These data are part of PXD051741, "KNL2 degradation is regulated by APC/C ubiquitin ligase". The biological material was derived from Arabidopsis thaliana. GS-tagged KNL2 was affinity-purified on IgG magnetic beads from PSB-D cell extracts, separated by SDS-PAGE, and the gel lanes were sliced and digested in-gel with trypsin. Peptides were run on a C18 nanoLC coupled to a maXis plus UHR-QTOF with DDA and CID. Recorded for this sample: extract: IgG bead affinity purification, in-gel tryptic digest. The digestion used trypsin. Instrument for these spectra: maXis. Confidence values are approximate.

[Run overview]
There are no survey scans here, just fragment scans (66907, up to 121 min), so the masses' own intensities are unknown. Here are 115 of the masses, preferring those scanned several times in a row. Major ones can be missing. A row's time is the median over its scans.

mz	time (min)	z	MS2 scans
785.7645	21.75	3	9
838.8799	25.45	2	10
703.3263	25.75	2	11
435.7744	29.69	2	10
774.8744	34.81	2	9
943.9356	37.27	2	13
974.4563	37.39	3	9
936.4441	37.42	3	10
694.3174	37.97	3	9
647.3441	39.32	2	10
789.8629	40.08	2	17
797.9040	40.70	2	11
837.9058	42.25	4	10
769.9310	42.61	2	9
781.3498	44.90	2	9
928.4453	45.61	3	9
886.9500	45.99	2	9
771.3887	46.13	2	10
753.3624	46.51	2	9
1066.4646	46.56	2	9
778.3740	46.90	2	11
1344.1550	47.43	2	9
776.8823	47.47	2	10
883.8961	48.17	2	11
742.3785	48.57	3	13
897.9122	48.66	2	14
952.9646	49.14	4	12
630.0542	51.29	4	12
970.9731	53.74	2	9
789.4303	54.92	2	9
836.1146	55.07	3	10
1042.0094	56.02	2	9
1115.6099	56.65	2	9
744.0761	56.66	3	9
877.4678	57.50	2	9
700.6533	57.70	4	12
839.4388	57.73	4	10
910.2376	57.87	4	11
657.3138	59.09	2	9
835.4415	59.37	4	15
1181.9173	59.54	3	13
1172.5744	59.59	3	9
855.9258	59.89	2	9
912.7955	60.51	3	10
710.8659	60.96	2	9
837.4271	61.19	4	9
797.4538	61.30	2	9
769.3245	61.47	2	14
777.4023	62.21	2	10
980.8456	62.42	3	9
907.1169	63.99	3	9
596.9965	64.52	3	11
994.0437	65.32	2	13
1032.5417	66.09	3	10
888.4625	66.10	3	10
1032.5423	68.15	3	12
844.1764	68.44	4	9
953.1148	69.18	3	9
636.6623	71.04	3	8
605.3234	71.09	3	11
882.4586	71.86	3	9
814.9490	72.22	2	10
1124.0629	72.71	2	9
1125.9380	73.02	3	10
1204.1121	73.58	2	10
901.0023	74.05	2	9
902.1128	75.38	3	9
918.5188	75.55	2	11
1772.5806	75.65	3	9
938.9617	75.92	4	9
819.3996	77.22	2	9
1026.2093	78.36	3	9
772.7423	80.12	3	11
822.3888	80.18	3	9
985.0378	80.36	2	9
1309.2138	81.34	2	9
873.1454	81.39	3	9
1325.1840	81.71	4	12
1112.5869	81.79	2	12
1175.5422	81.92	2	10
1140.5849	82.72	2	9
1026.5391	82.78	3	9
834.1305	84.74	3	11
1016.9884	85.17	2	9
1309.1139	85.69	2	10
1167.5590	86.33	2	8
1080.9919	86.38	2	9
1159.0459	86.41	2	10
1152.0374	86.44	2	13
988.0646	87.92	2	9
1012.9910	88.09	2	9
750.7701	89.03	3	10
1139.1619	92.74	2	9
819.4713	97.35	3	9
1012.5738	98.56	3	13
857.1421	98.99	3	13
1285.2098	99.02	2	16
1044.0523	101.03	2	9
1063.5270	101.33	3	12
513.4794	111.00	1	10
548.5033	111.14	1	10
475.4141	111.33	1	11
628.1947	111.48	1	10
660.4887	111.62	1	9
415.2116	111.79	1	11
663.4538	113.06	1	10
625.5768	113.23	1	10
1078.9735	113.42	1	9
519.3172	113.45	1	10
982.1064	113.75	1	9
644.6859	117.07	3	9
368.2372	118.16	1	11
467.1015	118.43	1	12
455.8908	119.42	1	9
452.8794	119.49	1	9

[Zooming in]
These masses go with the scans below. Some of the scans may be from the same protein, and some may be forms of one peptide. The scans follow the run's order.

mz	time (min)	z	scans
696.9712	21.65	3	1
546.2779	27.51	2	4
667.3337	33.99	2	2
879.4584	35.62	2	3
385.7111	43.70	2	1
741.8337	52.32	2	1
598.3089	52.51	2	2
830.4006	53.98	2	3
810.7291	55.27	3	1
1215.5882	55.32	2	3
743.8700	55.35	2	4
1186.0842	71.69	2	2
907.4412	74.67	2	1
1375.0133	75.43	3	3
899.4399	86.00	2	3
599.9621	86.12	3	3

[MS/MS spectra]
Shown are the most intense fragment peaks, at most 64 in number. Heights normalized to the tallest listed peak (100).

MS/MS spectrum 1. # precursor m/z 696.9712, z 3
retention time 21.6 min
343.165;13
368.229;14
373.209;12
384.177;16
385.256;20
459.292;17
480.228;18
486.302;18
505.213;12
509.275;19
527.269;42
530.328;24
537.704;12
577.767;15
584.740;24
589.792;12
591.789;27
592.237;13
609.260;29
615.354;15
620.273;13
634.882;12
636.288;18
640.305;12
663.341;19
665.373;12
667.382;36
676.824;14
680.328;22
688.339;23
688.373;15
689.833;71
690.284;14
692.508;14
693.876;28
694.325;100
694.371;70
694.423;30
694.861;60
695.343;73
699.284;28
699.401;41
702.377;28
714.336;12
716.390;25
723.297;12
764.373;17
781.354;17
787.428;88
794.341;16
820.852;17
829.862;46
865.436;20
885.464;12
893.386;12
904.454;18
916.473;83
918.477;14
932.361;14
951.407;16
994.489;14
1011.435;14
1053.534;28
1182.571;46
Fragment matches: 459.292 y4 | 530.328 y5 +A | 702.377 y7 +GD | 865.436 y8 +Y | 994.489 y9 +E | 794.341 y14^2 | 829.862 y15^2 +A | 932.361 b9 | 820.852 y15-H2O^2
Plausible peptides:
1. TSNQAADDEYEYGDAPSKK	very likely
Protein: Uncharacterized protein F14G9.10 (F14G9.10, Q9C7K4)

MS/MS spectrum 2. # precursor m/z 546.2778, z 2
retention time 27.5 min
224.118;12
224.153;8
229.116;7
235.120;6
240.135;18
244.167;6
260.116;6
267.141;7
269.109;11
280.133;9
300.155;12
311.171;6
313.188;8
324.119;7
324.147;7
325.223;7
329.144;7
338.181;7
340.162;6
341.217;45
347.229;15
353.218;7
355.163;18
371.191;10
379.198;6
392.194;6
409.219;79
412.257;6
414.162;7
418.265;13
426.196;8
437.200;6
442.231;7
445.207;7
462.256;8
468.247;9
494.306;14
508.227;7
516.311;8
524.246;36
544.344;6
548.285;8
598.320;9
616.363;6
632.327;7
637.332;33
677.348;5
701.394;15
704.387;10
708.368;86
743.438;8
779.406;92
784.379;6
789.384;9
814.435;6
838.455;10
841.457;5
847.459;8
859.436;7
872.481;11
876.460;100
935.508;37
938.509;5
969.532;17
Fragment matches: 338.181 y2 +YR | 409.219 y3 +A | 524.246 y4 +D | 637.332 y5 +I | 708.368 y6 +A | 779.406 y7 +A | 876.460 y8 +P | 392.194 y3-NH3 | 859.436 y8-NH3 | 229.116 internal ID | 240.135 internal PAA | 300.155 internal AID | 353.218 internal PAAI | 371.191 internal AAID | 468.247 internal PAAID
Plausible peptides:
1. NTPAAIDAYR	near certain
Protein: Anaphase-promoting complex subunit 8 (APC8, Q9STS3)

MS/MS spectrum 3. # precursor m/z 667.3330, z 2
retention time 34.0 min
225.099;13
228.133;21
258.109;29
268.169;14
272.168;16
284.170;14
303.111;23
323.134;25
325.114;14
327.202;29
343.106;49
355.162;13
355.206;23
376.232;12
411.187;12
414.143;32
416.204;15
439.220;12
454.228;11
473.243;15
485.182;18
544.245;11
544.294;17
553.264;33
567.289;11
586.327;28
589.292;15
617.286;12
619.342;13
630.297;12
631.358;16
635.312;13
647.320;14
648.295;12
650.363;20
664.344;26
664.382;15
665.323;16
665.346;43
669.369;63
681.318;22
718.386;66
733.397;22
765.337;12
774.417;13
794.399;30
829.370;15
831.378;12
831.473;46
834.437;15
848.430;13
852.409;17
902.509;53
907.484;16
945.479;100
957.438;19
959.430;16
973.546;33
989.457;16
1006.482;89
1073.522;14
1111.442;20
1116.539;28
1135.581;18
Fragment matches: 284.170 y2 +HK | 355.206 y3 +A | 631.358 y5 +YL | 718.386 y6 +S | 831.473 y7 +L | 902.509 y8 +A | 973.546 y9 +A | 567.289 y10^2 +C(cam) | 1116.539 y10-NH3 | 343.106 b3-H2O | 414.143 b4-H2O | 485.182 b5-H2O | 303.111 internal AC(cam)A
Plausible peptides:
1. EAC(cam)AALSYLAHK	near certain
Protein: Anaphase-promoting complex subunit 8 (APC8, Q9STS3)

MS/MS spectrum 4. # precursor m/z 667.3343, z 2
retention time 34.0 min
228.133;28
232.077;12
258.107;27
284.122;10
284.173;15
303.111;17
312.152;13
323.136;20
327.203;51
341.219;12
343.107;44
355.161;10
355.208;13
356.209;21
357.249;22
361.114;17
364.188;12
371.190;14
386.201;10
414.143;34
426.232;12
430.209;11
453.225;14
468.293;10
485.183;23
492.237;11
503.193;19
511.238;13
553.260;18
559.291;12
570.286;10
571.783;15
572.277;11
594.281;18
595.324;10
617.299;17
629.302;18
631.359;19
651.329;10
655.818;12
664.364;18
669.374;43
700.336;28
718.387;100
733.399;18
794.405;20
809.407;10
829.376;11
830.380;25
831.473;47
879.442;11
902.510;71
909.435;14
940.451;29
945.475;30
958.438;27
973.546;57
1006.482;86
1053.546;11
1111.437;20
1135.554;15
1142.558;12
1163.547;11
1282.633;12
The same precursor as scan 3 and at about the same time. Shared peaks include that scan's y2, y3, y5, y6, y7, y8 and y9.
Fragment matches: 284.173 y2 +HK | 355.208 y3 +A | 468.293 y4 +L | 631.359 y5 +Y | 718.387 y6 +S | 831.473 y7 +L | 902.510 y8 +A | 973.546 y9 +A | 361.114 b3 +EAC(cam) | 503.193 b5 +AA | 594.281 b11^2 | 343.107 b3-H2O | 414.143 b4-H2O | 485.183 b5-H2O | 303.111 internal AC(cam)A | 364.188 internal LSY
Plausible peptides:
1. EAC(cam)AALSYLAHK	near certain
Protein: Anaphase-promoting complex subunit 8 (APC8, Q9STS3)

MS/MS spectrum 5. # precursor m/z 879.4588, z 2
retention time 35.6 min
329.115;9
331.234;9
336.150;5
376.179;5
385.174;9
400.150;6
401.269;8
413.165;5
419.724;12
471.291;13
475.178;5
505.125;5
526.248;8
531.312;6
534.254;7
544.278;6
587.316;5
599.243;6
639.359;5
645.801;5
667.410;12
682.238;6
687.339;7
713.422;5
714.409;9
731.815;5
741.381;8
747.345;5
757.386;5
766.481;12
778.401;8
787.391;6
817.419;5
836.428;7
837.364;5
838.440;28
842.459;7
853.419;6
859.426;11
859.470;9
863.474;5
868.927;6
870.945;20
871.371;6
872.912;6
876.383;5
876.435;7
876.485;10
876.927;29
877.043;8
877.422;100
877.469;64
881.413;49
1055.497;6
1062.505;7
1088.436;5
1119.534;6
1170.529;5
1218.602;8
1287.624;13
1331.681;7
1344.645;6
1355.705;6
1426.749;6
Fragment matches: 471.291 y5 | 713.422 y7 +LE | 842.459 y8 +E | 1287.624 b10 | 1344.645 b11 +G | 870.945 p-NH3^2
Plausible peptides:
1. RKEEEMIELEGPLGK	very likely
Protein: Anaphase-promoting complex subunit 8 (APC8, Q9STS3)

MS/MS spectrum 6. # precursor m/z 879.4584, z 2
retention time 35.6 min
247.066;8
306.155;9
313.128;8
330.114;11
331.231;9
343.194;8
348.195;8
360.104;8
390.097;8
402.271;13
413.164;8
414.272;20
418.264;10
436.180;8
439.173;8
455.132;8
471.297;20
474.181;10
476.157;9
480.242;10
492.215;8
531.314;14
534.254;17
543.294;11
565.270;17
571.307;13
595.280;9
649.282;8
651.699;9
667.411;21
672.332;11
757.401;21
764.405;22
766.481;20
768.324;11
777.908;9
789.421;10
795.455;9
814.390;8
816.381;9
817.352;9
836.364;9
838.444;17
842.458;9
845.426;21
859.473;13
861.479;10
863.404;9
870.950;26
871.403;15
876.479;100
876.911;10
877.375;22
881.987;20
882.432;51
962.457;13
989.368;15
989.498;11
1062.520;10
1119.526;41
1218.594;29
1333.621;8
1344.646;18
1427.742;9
The same precursor as scan 5 and at about the same time. The peaks in common include scan 5's b11, y5 and y8.
Fragment matches: 414.272 y4 | 471.297 y5 +G | 842.458 y8 +ELE | 543.294 b4 | 672.332 b5 +E | 1344.646 b11 | 777.908 b13^2 +PL | 870.950 p-NH3^2
Plausible peptides:
1. RKEEEMIELEGPLGK	very likely
Protein: Anaphase-promoting complex subunit 8 (APC8, Q9STS3)

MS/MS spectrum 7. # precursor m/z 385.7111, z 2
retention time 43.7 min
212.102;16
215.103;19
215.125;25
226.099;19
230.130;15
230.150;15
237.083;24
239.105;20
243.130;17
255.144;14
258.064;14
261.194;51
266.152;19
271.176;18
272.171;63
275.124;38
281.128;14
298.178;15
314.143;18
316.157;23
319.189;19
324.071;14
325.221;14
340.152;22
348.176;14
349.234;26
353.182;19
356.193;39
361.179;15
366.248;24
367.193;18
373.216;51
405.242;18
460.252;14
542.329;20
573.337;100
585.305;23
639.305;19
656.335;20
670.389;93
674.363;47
Fragment matches: 272.171 y2 +PR | 373.216 y3 +T | 460.252 y4 +S | 255.144 y2-NH3 | 356.193 y3-NH3
Plausible peptides:
1. GGVPSTPR	toss-up
Protein: Dymeclin (F20D22.3, O64487), if the peptide is right

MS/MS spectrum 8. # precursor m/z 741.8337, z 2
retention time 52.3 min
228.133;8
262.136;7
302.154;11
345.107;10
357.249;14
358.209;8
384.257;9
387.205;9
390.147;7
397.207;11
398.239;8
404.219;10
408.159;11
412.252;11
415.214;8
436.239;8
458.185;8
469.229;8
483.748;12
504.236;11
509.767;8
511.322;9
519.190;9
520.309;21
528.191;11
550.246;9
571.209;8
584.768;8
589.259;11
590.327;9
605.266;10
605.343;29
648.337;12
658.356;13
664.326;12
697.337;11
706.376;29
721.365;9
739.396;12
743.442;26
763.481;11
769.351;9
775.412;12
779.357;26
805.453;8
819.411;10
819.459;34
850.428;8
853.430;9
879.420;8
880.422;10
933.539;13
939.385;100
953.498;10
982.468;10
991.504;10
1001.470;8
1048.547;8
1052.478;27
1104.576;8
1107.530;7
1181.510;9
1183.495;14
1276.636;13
Fragment matches: 469.229 y3 +MYR | 939.385 y7 | 1052.478 y8 +L | 1181.510 y9 +E | 302.154 b3 +GML
Plausible peptides:
1. GMLELPEEDMYR	very likely
Protein: Uncharacterized protein F14G9.10 (F14G9.10, Q9C7K4)

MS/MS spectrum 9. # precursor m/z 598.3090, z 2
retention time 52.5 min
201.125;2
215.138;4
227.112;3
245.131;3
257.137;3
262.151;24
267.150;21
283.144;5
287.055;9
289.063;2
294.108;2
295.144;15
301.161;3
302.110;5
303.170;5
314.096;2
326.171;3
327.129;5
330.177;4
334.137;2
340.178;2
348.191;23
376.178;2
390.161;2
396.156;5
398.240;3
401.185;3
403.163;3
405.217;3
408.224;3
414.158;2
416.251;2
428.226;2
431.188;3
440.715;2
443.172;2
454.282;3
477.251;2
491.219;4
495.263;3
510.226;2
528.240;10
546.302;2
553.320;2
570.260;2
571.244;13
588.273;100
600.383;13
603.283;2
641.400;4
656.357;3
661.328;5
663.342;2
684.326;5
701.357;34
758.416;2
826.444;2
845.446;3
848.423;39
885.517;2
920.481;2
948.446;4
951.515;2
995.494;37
Fragment matches: 262.151 y2 +SR | 491.219 y4 +ND | 588.273 y5 +P | 701.357 y6 +L | 848.423 y7 +F | 995.494 y8 +F | 201.125 b2 +SI | 348.191 b3 +F | 495.263 b4 +F | 570.260 y5-H2O | 571.244 y5-NH3 | 684.326 y6-NH3 | 330.177 b3-H2O | 477.251 b4-H2O | 267.150 internal FF-CO | 295.144 internal FF | 327.129 internal PND | 414.158 internal PNDS
Plausible peptides:
1. SIFFLPNDSR	near certain
Protein: Anaphase-promoting complex subunit 8 (APC8, Q9STS3)

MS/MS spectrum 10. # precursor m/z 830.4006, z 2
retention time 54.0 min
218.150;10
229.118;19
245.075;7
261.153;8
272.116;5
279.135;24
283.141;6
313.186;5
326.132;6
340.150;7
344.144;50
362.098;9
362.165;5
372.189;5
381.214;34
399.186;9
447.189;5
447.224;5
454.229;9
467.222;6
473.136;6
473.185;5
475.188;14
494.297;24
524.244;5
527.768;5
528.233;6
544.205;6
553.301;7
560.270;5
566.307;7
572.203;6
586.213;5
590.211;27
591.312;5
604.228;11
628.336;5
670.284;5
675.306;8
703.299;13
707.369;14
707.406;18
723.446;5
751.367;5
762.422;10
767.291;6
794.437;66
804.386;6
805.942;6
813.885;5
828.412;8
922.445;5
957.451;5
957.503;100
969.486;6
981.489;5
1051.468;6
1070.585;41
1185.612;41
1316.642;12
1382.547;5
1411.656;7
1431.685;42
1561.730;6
Fragment matches: 218.150 y2 +AK | 381.214 y3 +Y | 494.297 y4 +L | 707.406 y6 +NV | 794.437 y7 +S | 957.503 y8 +Y | 1070.585 y9 +L | 1185.612 y10 +D | 1316.642 y11 +M | 1431.685 y12 +D | 229.118 b2 +VE | 344.144 b3 +D | 475.188 b4 +M | 590.211 b5 +D | 703.299 b6 +L | 326.132 b3-H2O | 572.203 b5-H2O | 447.189 a4 | 245.075 internal ED | 362.098 internal DMD
Plausible peptides:
1. VEDMDLYSNVLYAK	near certain
Protein: Anaphase-promoting complex subunit 8 (APC8, Q9STS3)

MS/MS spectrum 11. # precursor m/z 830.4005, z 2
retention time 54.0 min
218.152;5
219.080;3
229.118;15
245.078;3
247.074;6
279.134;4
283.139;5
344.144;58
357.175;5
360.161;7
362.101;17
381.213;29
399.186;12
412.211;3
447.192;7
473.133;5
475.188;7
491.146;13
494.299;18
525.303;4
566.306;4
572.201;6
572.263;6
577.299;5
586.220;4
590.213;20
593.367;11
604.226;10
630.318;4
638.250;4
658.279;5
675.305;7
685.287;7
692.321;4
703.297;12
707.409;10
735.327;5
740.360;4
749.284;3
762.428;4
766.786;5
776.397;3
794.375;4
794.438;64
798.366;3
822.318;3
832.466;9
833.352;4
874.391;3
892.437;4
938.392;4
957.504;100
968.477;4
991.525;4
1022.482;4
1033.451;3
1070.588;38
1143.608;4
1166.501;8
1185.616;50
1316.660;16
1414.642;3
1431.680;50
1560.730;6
Same precursor as scan 10 and at about the same time. Shared peaks include scan 10's y4, y6, y7, y8, y9, y10, y11 and y12.
Fragment matches: 218.152 y2 +AK | 381.213 y3 +Y | 494.299 y4 +L | 593.367 y5 +V | 707.409 y6 +N | 794.438 y7 +S | 957.504 y8 +Y | 1070.588 y9 +L | 1185.616 y10 +D | 1316.660 y11 +M | 1431.680 y12 +D | 1560.730 y13 +E | 229.118 b2 +VE | 344.144 b3 +D | 475.188 b4 +M | 590.213 b5 +D | 703.297 b6 +L | 1166.501 b10 | 1414.642 y12-NH3 | 572.201 b5-H2O | 685.287 b6-H2O | 447.192 a4 | 675.305 a6 | 219.080 internal DM-CO | 245.078 internal ED | 247.074 internal DM | 360.161 internal MDL | 362.101 internal DMD | 491.146 internal EDMD
Plausible peptides:
1. VEDMDLYSNVLYAK	near certain
Protein: Anaphase-promoting complex subunit 8 (APC8, Q9STS3)

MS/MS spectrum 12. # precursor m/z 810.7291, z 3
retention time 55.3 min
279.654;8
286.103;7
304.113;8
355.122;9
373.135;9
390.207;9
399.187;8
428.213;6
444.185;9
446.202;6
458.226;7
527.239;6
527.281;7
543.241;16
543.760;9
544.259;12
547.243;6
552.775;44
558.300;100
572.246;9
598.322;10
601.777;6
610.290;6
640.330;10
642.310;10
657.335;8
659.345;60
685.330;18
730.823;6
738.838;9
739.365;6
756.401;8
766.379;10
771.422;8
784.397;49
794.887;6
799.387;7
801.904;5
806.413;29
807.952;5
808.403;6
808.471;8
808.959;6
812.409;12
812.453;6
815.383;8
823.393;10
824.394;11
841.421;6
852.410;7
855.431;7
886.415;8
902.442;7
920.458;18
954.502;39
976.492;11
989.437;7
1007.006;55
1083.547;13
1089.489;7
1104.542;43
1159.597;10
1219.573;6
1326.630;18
Fragment matches: 390.207 y3 +NTR | 558.300 y5 +PA | 279.654 y5^2 | 659.345 y6 +T | 806.413 y7 +F | 920.458 y8 +N | 1104.542 y10 +PS | 552.775 y10^2 | 1219.573 y11 +D | 610.290 y11^2 | 738.838 y13^2 +EQ | 444.185 b4 | 572.246 b5 +Q | 685.330 b6 +L | 784.397 b7 +V | 841.421 b8 +G | 954.502 b9 +I | 1083.547 b10 +E | 1326.630 b12 +QD | 902.442 y8-H2O | 544.259 y10-NH3^2 | 601.777 y11-NH3^2 | 815.383 y15-NH3^2 | 824.394 b8-NH3 | 657.335 a6 | 756.401 a7 | 355.122 internal EQD-H2O | 373.135 internal EQD | 428.213 internal GEQL | 446.202 internal PSNF
Plausible peptides:
1. WAGEQLVGIEQDPSNFTPANTR	near certain
Protein: Anaphase-promoting complex subunit 8 (APC8, Q9STS3)

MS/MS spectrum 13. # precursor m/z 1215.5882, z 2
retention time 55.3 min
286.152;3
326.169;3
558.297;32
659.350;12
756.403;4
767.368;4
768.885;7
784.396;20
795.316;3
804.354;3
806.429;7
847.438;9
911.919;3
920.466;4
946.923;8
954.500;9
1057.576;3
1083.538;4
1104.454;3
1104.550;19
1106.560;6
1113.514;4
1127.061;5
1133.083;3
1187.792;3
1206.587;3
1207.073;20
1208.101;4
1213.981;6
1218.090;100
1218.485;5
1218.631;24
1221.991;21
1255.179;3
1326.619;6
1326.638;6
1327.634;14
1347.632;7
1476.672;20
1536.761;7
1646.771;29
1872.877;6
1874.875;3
The same neutral mass as scan 12, in a different charge state and at about the same time. Recurring here: scan 12's b9, b10, b12, y5, y6, y7, y8 and y10.
Fragment matches: 558.297 y5 | 659.350 y6 +T | 806.429 y7 +F | 920.466 y8 +N | 1104.550 y10 +PS | 1347.632 y12 +QD | 1476.672 y13 +E | 1646.771 y15 +GI | 784.396 b7 | 954.500 b9 +GI | 1083.538 b10 +E | 1326.638 b12 +QD | 1872.877 b17 | 767.368 b7-NH3 | 756.403 a7 | 1206.587 p-H2O^2 | 1207.073 p-NH3^2
Plausible peptides:
1. WAGEQLVGIEQDPSNFTPANTR	very likely
Protein: Anaphase-promoting complex subunit 8 (APC8, Q9STS3)

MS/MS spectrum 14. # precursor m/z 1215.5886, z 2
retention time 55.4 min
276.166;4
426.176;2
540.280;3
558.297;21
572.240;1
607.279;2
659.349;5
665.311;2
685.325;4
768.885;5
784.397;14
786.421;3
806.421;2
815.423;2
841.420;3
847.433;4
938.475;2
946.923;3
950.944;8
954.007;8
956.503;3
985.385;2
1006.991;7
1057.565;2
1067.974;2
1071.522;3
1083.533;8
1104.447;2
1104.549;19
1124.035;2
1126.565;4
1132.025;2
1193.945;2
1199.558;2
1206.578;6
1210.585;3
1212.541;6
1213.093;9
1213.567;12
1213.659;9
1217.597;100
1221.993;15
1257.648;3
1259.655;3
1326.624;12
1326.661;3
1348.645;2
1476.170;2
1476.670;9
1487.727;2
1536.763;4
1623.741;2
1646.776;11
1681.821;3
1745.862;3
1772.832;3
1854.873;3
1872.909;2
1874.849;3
The same precursor as scan 13 and at about the same time. Recurring here: that scan's b12, b17, y5, y6, y7, y10, y13 and y15.
Fragment matches: 276.166 y2 +TR | 558.297 y5 +PAN | 659.349 y6 +T | 806.421 y7 +F | 1104.549 y10 +PSN | 1476.670 y13 +EQD | 1646.776 y15 +GI | 1745.862 y16 +V | 572.240 b5 | 685.325 b6 +L | 784.397 b7 +V | 841.420 b8 +G | 1083.533 b10 +IE | 1326.624 b12 +QD | 1872.909 b17 | 540.280 y5-H2O | 665.311 y12-H2O^2 | 426.176 b4-H2O | 1854.873 b17-H2O | 1206.578 p-H2O^2
Plausible peptides:
1. WAGEQLVGIEQDPSNFTPANTR	near certain
Protein: Anaphase-promoting complex subunit 8 (APC8, Q9STS3)

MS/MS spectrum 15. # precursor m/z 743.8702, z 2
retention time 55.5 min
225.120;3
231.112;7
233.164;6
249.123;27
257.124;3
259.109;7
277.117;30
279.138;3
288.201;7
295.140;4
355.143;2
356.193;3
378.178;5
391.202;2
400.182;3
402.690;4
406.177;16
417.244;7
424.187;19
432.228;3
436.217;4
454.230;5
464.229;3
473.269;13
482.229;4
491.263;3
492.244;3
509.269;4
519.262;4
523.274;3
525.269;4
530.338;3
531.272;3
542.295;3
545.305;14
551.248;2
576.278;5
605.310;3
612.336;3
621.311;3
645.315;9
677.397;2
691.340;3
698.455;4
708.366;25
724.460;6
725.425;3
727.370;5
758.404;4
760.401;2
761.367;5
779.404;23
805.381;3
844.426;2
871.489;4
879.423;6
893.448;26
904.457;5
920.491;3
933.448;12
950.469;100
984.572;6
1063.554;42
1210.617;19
Fragment matches: 288.201 y2 +LR | 417.244 y3 +E | 545.305 y4 +Q | 708.366 y5 +Y | 779.404 y6 +A | 893.448 y7 +N | 950.469 y8 +G | 1063.554 y9 +L | 1210.617 y10 +F | 277.117 b2 +EF | 424.187 b3 +F | 691.340 y5-NH3 | 933.448 y8-NH3 | 523.274 y9-H2O^2 | 259.109 b2-H2O | 406.177 b3-H2O | 519.262 b4-H2O | 576.278 b5-H2O | 761.367 b7-H2O | 249.123 a2 | 356.193 internal LGNA
Plausible peptides:
1. EFFLGNAYQELR	near certain
Protein: Anaphase-promoting complex subunit 8 (APC8, Q9STS3)

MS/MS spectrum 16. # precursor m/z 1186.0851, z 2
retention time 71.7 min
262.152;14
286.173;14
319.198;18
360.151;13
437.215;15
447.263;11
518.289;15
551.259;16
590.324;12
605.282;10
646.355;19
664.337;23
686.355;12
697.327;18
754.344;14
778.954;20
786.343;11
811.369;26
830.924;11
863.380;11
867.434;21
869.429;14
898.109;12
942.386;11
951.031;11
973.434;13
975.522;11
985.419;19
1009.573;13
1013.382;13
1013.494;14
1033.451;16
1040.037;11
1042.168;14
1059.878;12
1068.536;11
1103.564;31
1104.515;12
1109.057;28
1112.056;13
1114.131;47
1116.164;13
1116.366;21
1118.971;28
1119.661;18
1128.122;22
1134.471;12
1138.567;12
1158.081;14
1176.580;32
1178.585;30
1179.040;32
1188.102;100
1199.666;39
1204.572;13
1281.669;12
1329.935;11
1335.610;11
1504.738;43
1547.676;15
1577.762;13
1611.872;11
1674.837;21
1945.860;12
Fragment matches: 319.198 y3 +TAK | 447.263 y4 +Q | 518.289 y5 +A | 646.355 y6 +Q | 1504.738 y13 | 1674.837 y15 +GI | 1040.037 y18^2 +YLQ | 697.327 b5 | 754.344 b6 +G | 867.434 b7 +I | 1335.610 b11 | 551.259 b4-H2O
Plausible peptides:
1. YEYLQGIFSFSNYIQAQTAK	very likely
Protein: Anaphase-promoting complex subunit 8 (APC8, Q9STS3)

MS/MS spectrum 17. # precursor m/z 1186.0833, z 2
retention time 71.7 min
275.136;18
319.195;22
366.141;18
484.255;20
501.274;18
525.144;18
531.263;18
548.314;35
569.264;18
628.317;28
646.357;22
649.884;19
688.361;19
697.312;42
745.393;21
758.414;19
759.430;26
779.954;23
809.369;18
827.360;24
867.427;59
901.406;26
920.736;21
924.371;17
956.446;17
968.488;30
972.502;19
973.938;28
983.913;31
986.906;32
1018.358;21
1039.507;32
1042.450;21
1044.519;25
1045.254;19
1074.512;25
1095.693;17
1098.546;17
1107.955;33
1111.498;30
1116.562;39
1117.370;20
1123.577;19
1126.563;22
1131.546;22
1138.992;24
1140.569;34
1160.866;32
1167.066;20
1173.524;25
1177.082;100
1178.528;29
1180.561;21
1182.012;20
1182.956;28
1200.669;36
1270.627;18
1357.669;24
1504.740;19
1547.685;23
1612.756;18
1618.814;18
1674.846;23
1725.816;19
Same precursor as scan 16 and at about the same time. Recurring here: scan 16's b5, b7, y3, y6, y13 and y15.
Fragment matches: 319.195 y3 +TAK | 646.357 y6 +QAQ | 759.430 y7 +I | 1123.577 y10 +SNY | 1270.627 y11 +F | 1357.669 y12 +S | 1504.740 y13 +F | 1674.846 y15 +GI | 569.264 b4 | 697.312 b5 +Q | 867.427 b7 +GI | 1612.756 b13 | 1725.816 b14 +I | 501.274 y5-NH3 | 1177.082 p-H2O^2
Plausible peptides:
1. YEYLQGIFSFSNYIQAQTAK	very likely
Protein: Anaphase-promoting complex subunit 8 (APC8, Q9STS3)

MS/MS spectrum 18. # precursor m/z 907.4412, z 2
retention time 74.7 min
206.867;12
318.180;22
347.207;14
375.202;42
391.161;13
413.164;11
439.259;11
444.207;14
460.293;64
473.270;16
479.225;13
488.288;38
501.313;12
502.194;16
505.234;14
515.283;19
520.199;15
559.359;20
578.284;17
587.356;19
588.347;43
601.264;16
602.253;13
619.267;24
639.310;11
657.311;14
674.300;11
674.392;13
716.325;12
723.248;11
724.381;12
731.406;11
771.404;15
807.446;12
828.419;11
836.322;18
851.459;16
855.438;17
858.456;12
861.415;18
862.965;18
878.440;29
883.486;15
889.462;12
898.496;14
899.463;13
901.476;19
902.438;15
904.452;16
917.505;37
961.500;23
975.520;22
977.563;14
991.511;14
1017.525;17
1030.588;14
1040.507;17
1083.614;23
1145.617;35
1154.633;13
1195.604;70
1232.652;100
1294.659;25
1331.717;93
Fragment matches: 1294.659 y10 | 520.199 b4 | 619.267 b5 +V | 502.194 b4-H2O
Plausible peptides:
1. EFDQVEIM(ox)FEELLR	toss-up
Protein: Anaphase-promoting complex subunit 8 (APC8, Q9STS3), if the peptide is right

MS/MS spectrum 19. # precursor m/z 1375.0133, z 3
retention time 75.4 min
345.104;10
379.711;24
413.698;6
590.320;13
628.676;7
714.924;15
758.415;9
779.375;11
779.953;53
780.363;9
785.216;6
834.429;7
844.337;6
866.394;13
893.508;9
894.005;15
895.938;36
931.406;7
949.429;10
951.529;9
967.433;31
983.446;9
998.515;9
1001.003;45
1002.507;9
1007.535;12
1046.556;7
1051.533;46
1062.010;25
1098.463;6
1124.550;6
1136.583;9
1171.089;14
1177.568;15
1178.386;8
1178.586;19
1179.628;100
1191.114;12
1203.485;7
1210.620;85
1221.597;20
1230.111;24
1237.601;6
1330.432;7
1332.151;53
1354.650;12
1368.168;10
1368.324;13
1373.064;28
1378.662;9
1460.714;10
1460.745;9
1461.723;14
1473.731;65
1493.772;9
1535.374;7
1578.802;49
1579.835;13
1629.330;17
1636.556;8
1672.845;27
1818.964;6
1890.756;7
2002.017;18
Fragment matches: 1007.535 y9 | 895.938 y16^2 | 1001.003 y18^2 +PL | 1051.533 y19^2 +T | 1230.111 y23^2 | 1332.151 y25^2 +GF | 1473.731 y28^2 +PSV | 1578.802 y30^2 +PL | 1629.330 y31^2 +T | 1672.845 y32^2 +S | 866.394 b8 | 967.433 b9 +T | 1177.568 b11 +PL | 1460.714 b14 +PSV | 1221.597 y23-NH3^2 | 949.429 b9-H2O | 1461.723 b14+i
Plausible peptides:
1. FSTNESISTPLPSVGFSQAATPLPEEDEAIDGDIYLLAK	very likely
Protein: Anaphase-promoting complex subunit 8 (APC8, Q9STS3)

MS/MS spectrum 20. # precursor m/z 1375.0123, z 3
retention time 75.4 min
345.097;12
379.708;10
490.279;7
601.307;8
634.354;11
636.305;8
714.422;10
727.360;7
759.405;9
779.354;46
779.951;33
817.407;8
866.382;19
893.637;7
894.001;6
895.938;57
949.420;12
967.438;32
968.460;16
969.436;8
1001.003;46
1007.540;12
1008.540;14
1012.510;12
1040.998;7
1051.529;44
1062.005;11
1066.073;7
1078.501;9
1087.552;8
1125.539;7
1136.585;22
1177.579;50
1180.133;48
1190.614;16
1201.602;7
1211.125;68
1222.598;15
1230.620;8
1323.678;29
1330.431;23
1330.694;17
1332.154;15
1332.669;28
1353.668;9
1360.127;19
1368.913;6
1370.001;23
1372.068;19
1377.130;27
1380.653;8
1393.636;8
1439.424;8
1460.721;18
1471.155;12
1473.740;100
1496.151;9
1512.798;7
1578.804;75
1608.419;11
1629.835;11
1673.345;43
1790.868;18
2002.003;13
Same precursor as scan 19 and at about the same time. Shared peaks include that scan's b14, y9, y16^2, y18^2, y19^2, y25^2, y28^2 and y30^2.
Fragment matches: 1007.540 y9 | 1790.868 y16 | 895.938 y16^2 | 1001.003 y18^2 +PL | 1051.529 y19^2 +T | 1332.154 y25^2 | 1473.740 y28^2 +PSV | 1578.804 y30^2 +PL | 779.354 b7 | 866.382 b8 +S | 967.438 b9 +T | 1177.579 b11 +PL | 1460.721 b14 +PSV | 949.420 b9-H2O | 1008.540 y9+i
Plausible peptides:
1. FSTNESISTPLPSVGFSQAATPLPEEDEAIDGDIYLLAK	toss-up
Protein: Anaphase-promoting complex subunit 8 (APC8, Q9STS3), if the peptide is right

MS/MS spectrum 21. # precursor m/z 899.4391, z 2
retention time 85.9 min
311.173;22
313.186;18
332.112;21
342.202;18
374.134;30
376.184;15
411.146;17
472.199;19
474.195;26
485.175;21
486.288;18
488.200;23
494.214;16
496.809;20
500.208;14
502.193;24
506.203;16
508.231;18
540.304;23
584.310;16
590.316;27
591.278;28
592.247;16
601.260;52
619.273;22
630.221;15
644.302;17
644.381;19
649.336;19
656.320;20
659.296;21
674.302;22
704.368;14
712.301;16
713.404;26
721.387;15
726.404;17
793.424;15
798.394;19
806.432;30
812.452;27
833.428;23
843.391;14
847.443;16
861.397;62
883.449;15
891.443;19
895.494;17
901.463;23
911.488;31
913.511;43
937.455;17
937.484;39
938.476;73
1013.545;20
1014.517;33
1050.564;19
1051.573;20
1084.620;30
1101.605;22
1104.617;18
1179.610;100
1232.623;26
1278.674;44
Fragment matches: 806.432 y6 | 937.484 y7 +M | 1050.564 y8 +I | 1179.610 y9 +E | 1278.674 y10 +V | 619.273 b5 | 861.397 b7 +EI | 374.134 b3-H2O | 502.193 b4-H2O | 601.260 b5-H2O | 843.391 b7-H2O | 591.278 a5 | 342.202 internal VEI | 1051.573 y8+i
Plausible peptides:
1. EFDQVEIMFEELLR	very likely
Protein: Anaphase-promoting complex subunit 8 (APC8, Q9STS3)

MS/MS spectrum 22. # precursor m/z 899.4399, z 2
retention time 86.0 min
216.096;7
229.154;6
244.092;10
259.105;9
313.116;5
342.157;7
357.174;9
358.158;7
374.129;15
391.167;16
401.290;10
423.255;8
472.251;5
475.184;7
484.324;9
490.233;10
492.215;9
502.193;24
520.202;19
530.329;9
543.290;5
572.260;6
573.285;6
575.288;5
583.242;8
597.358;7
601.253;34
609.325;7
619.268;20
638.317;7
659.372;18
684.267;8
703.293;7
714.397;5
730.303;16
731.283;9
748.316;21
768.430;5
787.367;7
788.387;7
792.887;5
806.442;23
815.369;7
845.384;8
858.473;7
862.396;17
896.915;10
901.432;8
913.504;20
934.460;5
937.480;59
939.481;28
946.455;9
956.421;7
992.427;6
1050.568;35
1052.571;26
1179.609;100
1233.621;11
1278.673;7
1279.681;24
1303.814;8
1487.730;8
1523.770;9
The same precursor as scan 21 and at about the same time. Recurring here: scan 21's b5, y6, y7, y8, y9 and y10.
Fragment matches: 401.290 y3 +LLR | 530.329 y4 +E | 659.372 y5 +E | 806.442 y6 +F | 937.480 y7 +M | 1050.568 y8 +I | 1179.609 y9 +E | 1278.673 y10 +V | 520.202 b4 | 619.268 b5 +V | 748.316 b6 +E | 992.427 b8 +IM | 259.105 b2-H2O | 374.129 b3-H2O | 502.193 b4-H2O | 601.253 b5-H2O | 730.303 b6-H2O | 731.283 b6-NH3 | 216.096 internal DQ-CO | 244.092 internal DQ | 357.174 internal QVE | 490.233 internal FDQV
Plausible peptides:
1. EFDQVEIMFEELLR	near certain
Protein: Anaphase-promoting complex subunit 8 (APC8, Q9STS3)

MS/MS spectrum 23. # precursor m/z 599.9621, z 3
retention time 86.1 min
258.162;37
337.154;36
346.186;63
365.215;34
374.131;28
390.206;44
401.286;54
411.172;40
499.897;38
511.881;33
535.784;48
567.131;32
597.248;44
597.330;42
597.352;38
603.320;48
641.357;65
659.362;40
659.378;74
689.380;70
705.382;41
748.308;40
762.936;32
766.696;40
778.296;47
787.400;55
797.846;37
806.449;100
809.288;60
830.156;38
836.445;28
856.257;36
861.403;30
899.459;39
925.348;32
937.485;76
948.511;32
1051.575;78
Same neutral mass as scan 22, at another charge and at about the same time. Recurring here: that scan's b6, y3, y5, y6 and y7.
Fragment matches: 401.286 y3 +LLR | 659.378 y5 +EE | 806.449 y6 +F | 937.485 y7 +M | 748.308 b6 | 861.403 b7 +I | 641.357 y5-H2O | 374.131 b3-H2O
Plausible peptides:
1. EFDQVEIMFEELLR	very likely
Protein: Anaphase-promoting complex subunit 8 (APC8, Q9STS3)

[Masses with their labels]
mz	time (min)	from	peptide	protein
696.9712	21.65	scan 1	TSNQAADDEYEYGDAPSKK	F14G9.10
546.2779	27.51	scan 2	NTPAAIDAYR	APC8
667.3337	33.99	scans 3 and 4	EAC(cam)AALSYLAHK	APC8
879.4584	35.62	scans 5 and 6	RKEEEMIELEGPLGK	APC8
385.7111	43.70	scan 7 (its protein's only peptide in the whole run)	GGVPSTPR (uncertain)	F20D22.3, if the peptide is right (rests on one peptide)
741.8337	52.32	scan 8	GMLELPEEDMYR	F14G9.10
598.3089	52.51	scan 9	SIFFLPNDSR	APC8
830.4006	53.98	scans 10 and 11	VEDMDLYSNVLYAK	APC8
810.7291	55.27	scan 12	WAGEQLVGIEQDPSNFTPANTR	APC8
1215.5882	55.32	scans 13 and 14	WAGEQLVGIEQDPSNFTPANTR	APC8
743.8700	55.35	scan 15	EFFLGNAYQELR	APC8
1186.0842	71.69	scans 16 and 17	YEYLQGIFSFSNYIQAQTAK	APC8
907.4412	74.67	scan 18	EFDQVEIM(ox)FEELLR (uncertain)	APC8, if the peptide is right
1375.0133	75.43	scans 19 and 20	FSTNESISTPLPSVGFSQAATPLPEEDEAIDGDIYLLAK	APC8
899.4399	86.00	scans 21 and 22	EFDQVEIMFEELLR	APC8
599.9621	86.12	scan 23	EFDQVEIMFEELLR	APC8

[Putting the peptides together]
- Scans 1 and 8: 2 peptides of Uncharacterized protein F14G9.10 (F14G9.10, Q9C7K4). These scans cover residues 540-558 and 765-776 of its 807 residues.
- Scans 2, 3, 4, 5, 6, 9, 10, 11, 12, 13, 14, 15, 16, 17, 19, 21, 22 and 23: 10 peptides of Anaphase-promoting complex subunit 8 (APC8, Q9STS3). These scans cover residues 29-50, 62-100, 138-152, 240-251, 260-279, 286-299, 305-330, 388-397 and 433-442 of its 579 residues. Scans 18 and 20 may belong here too.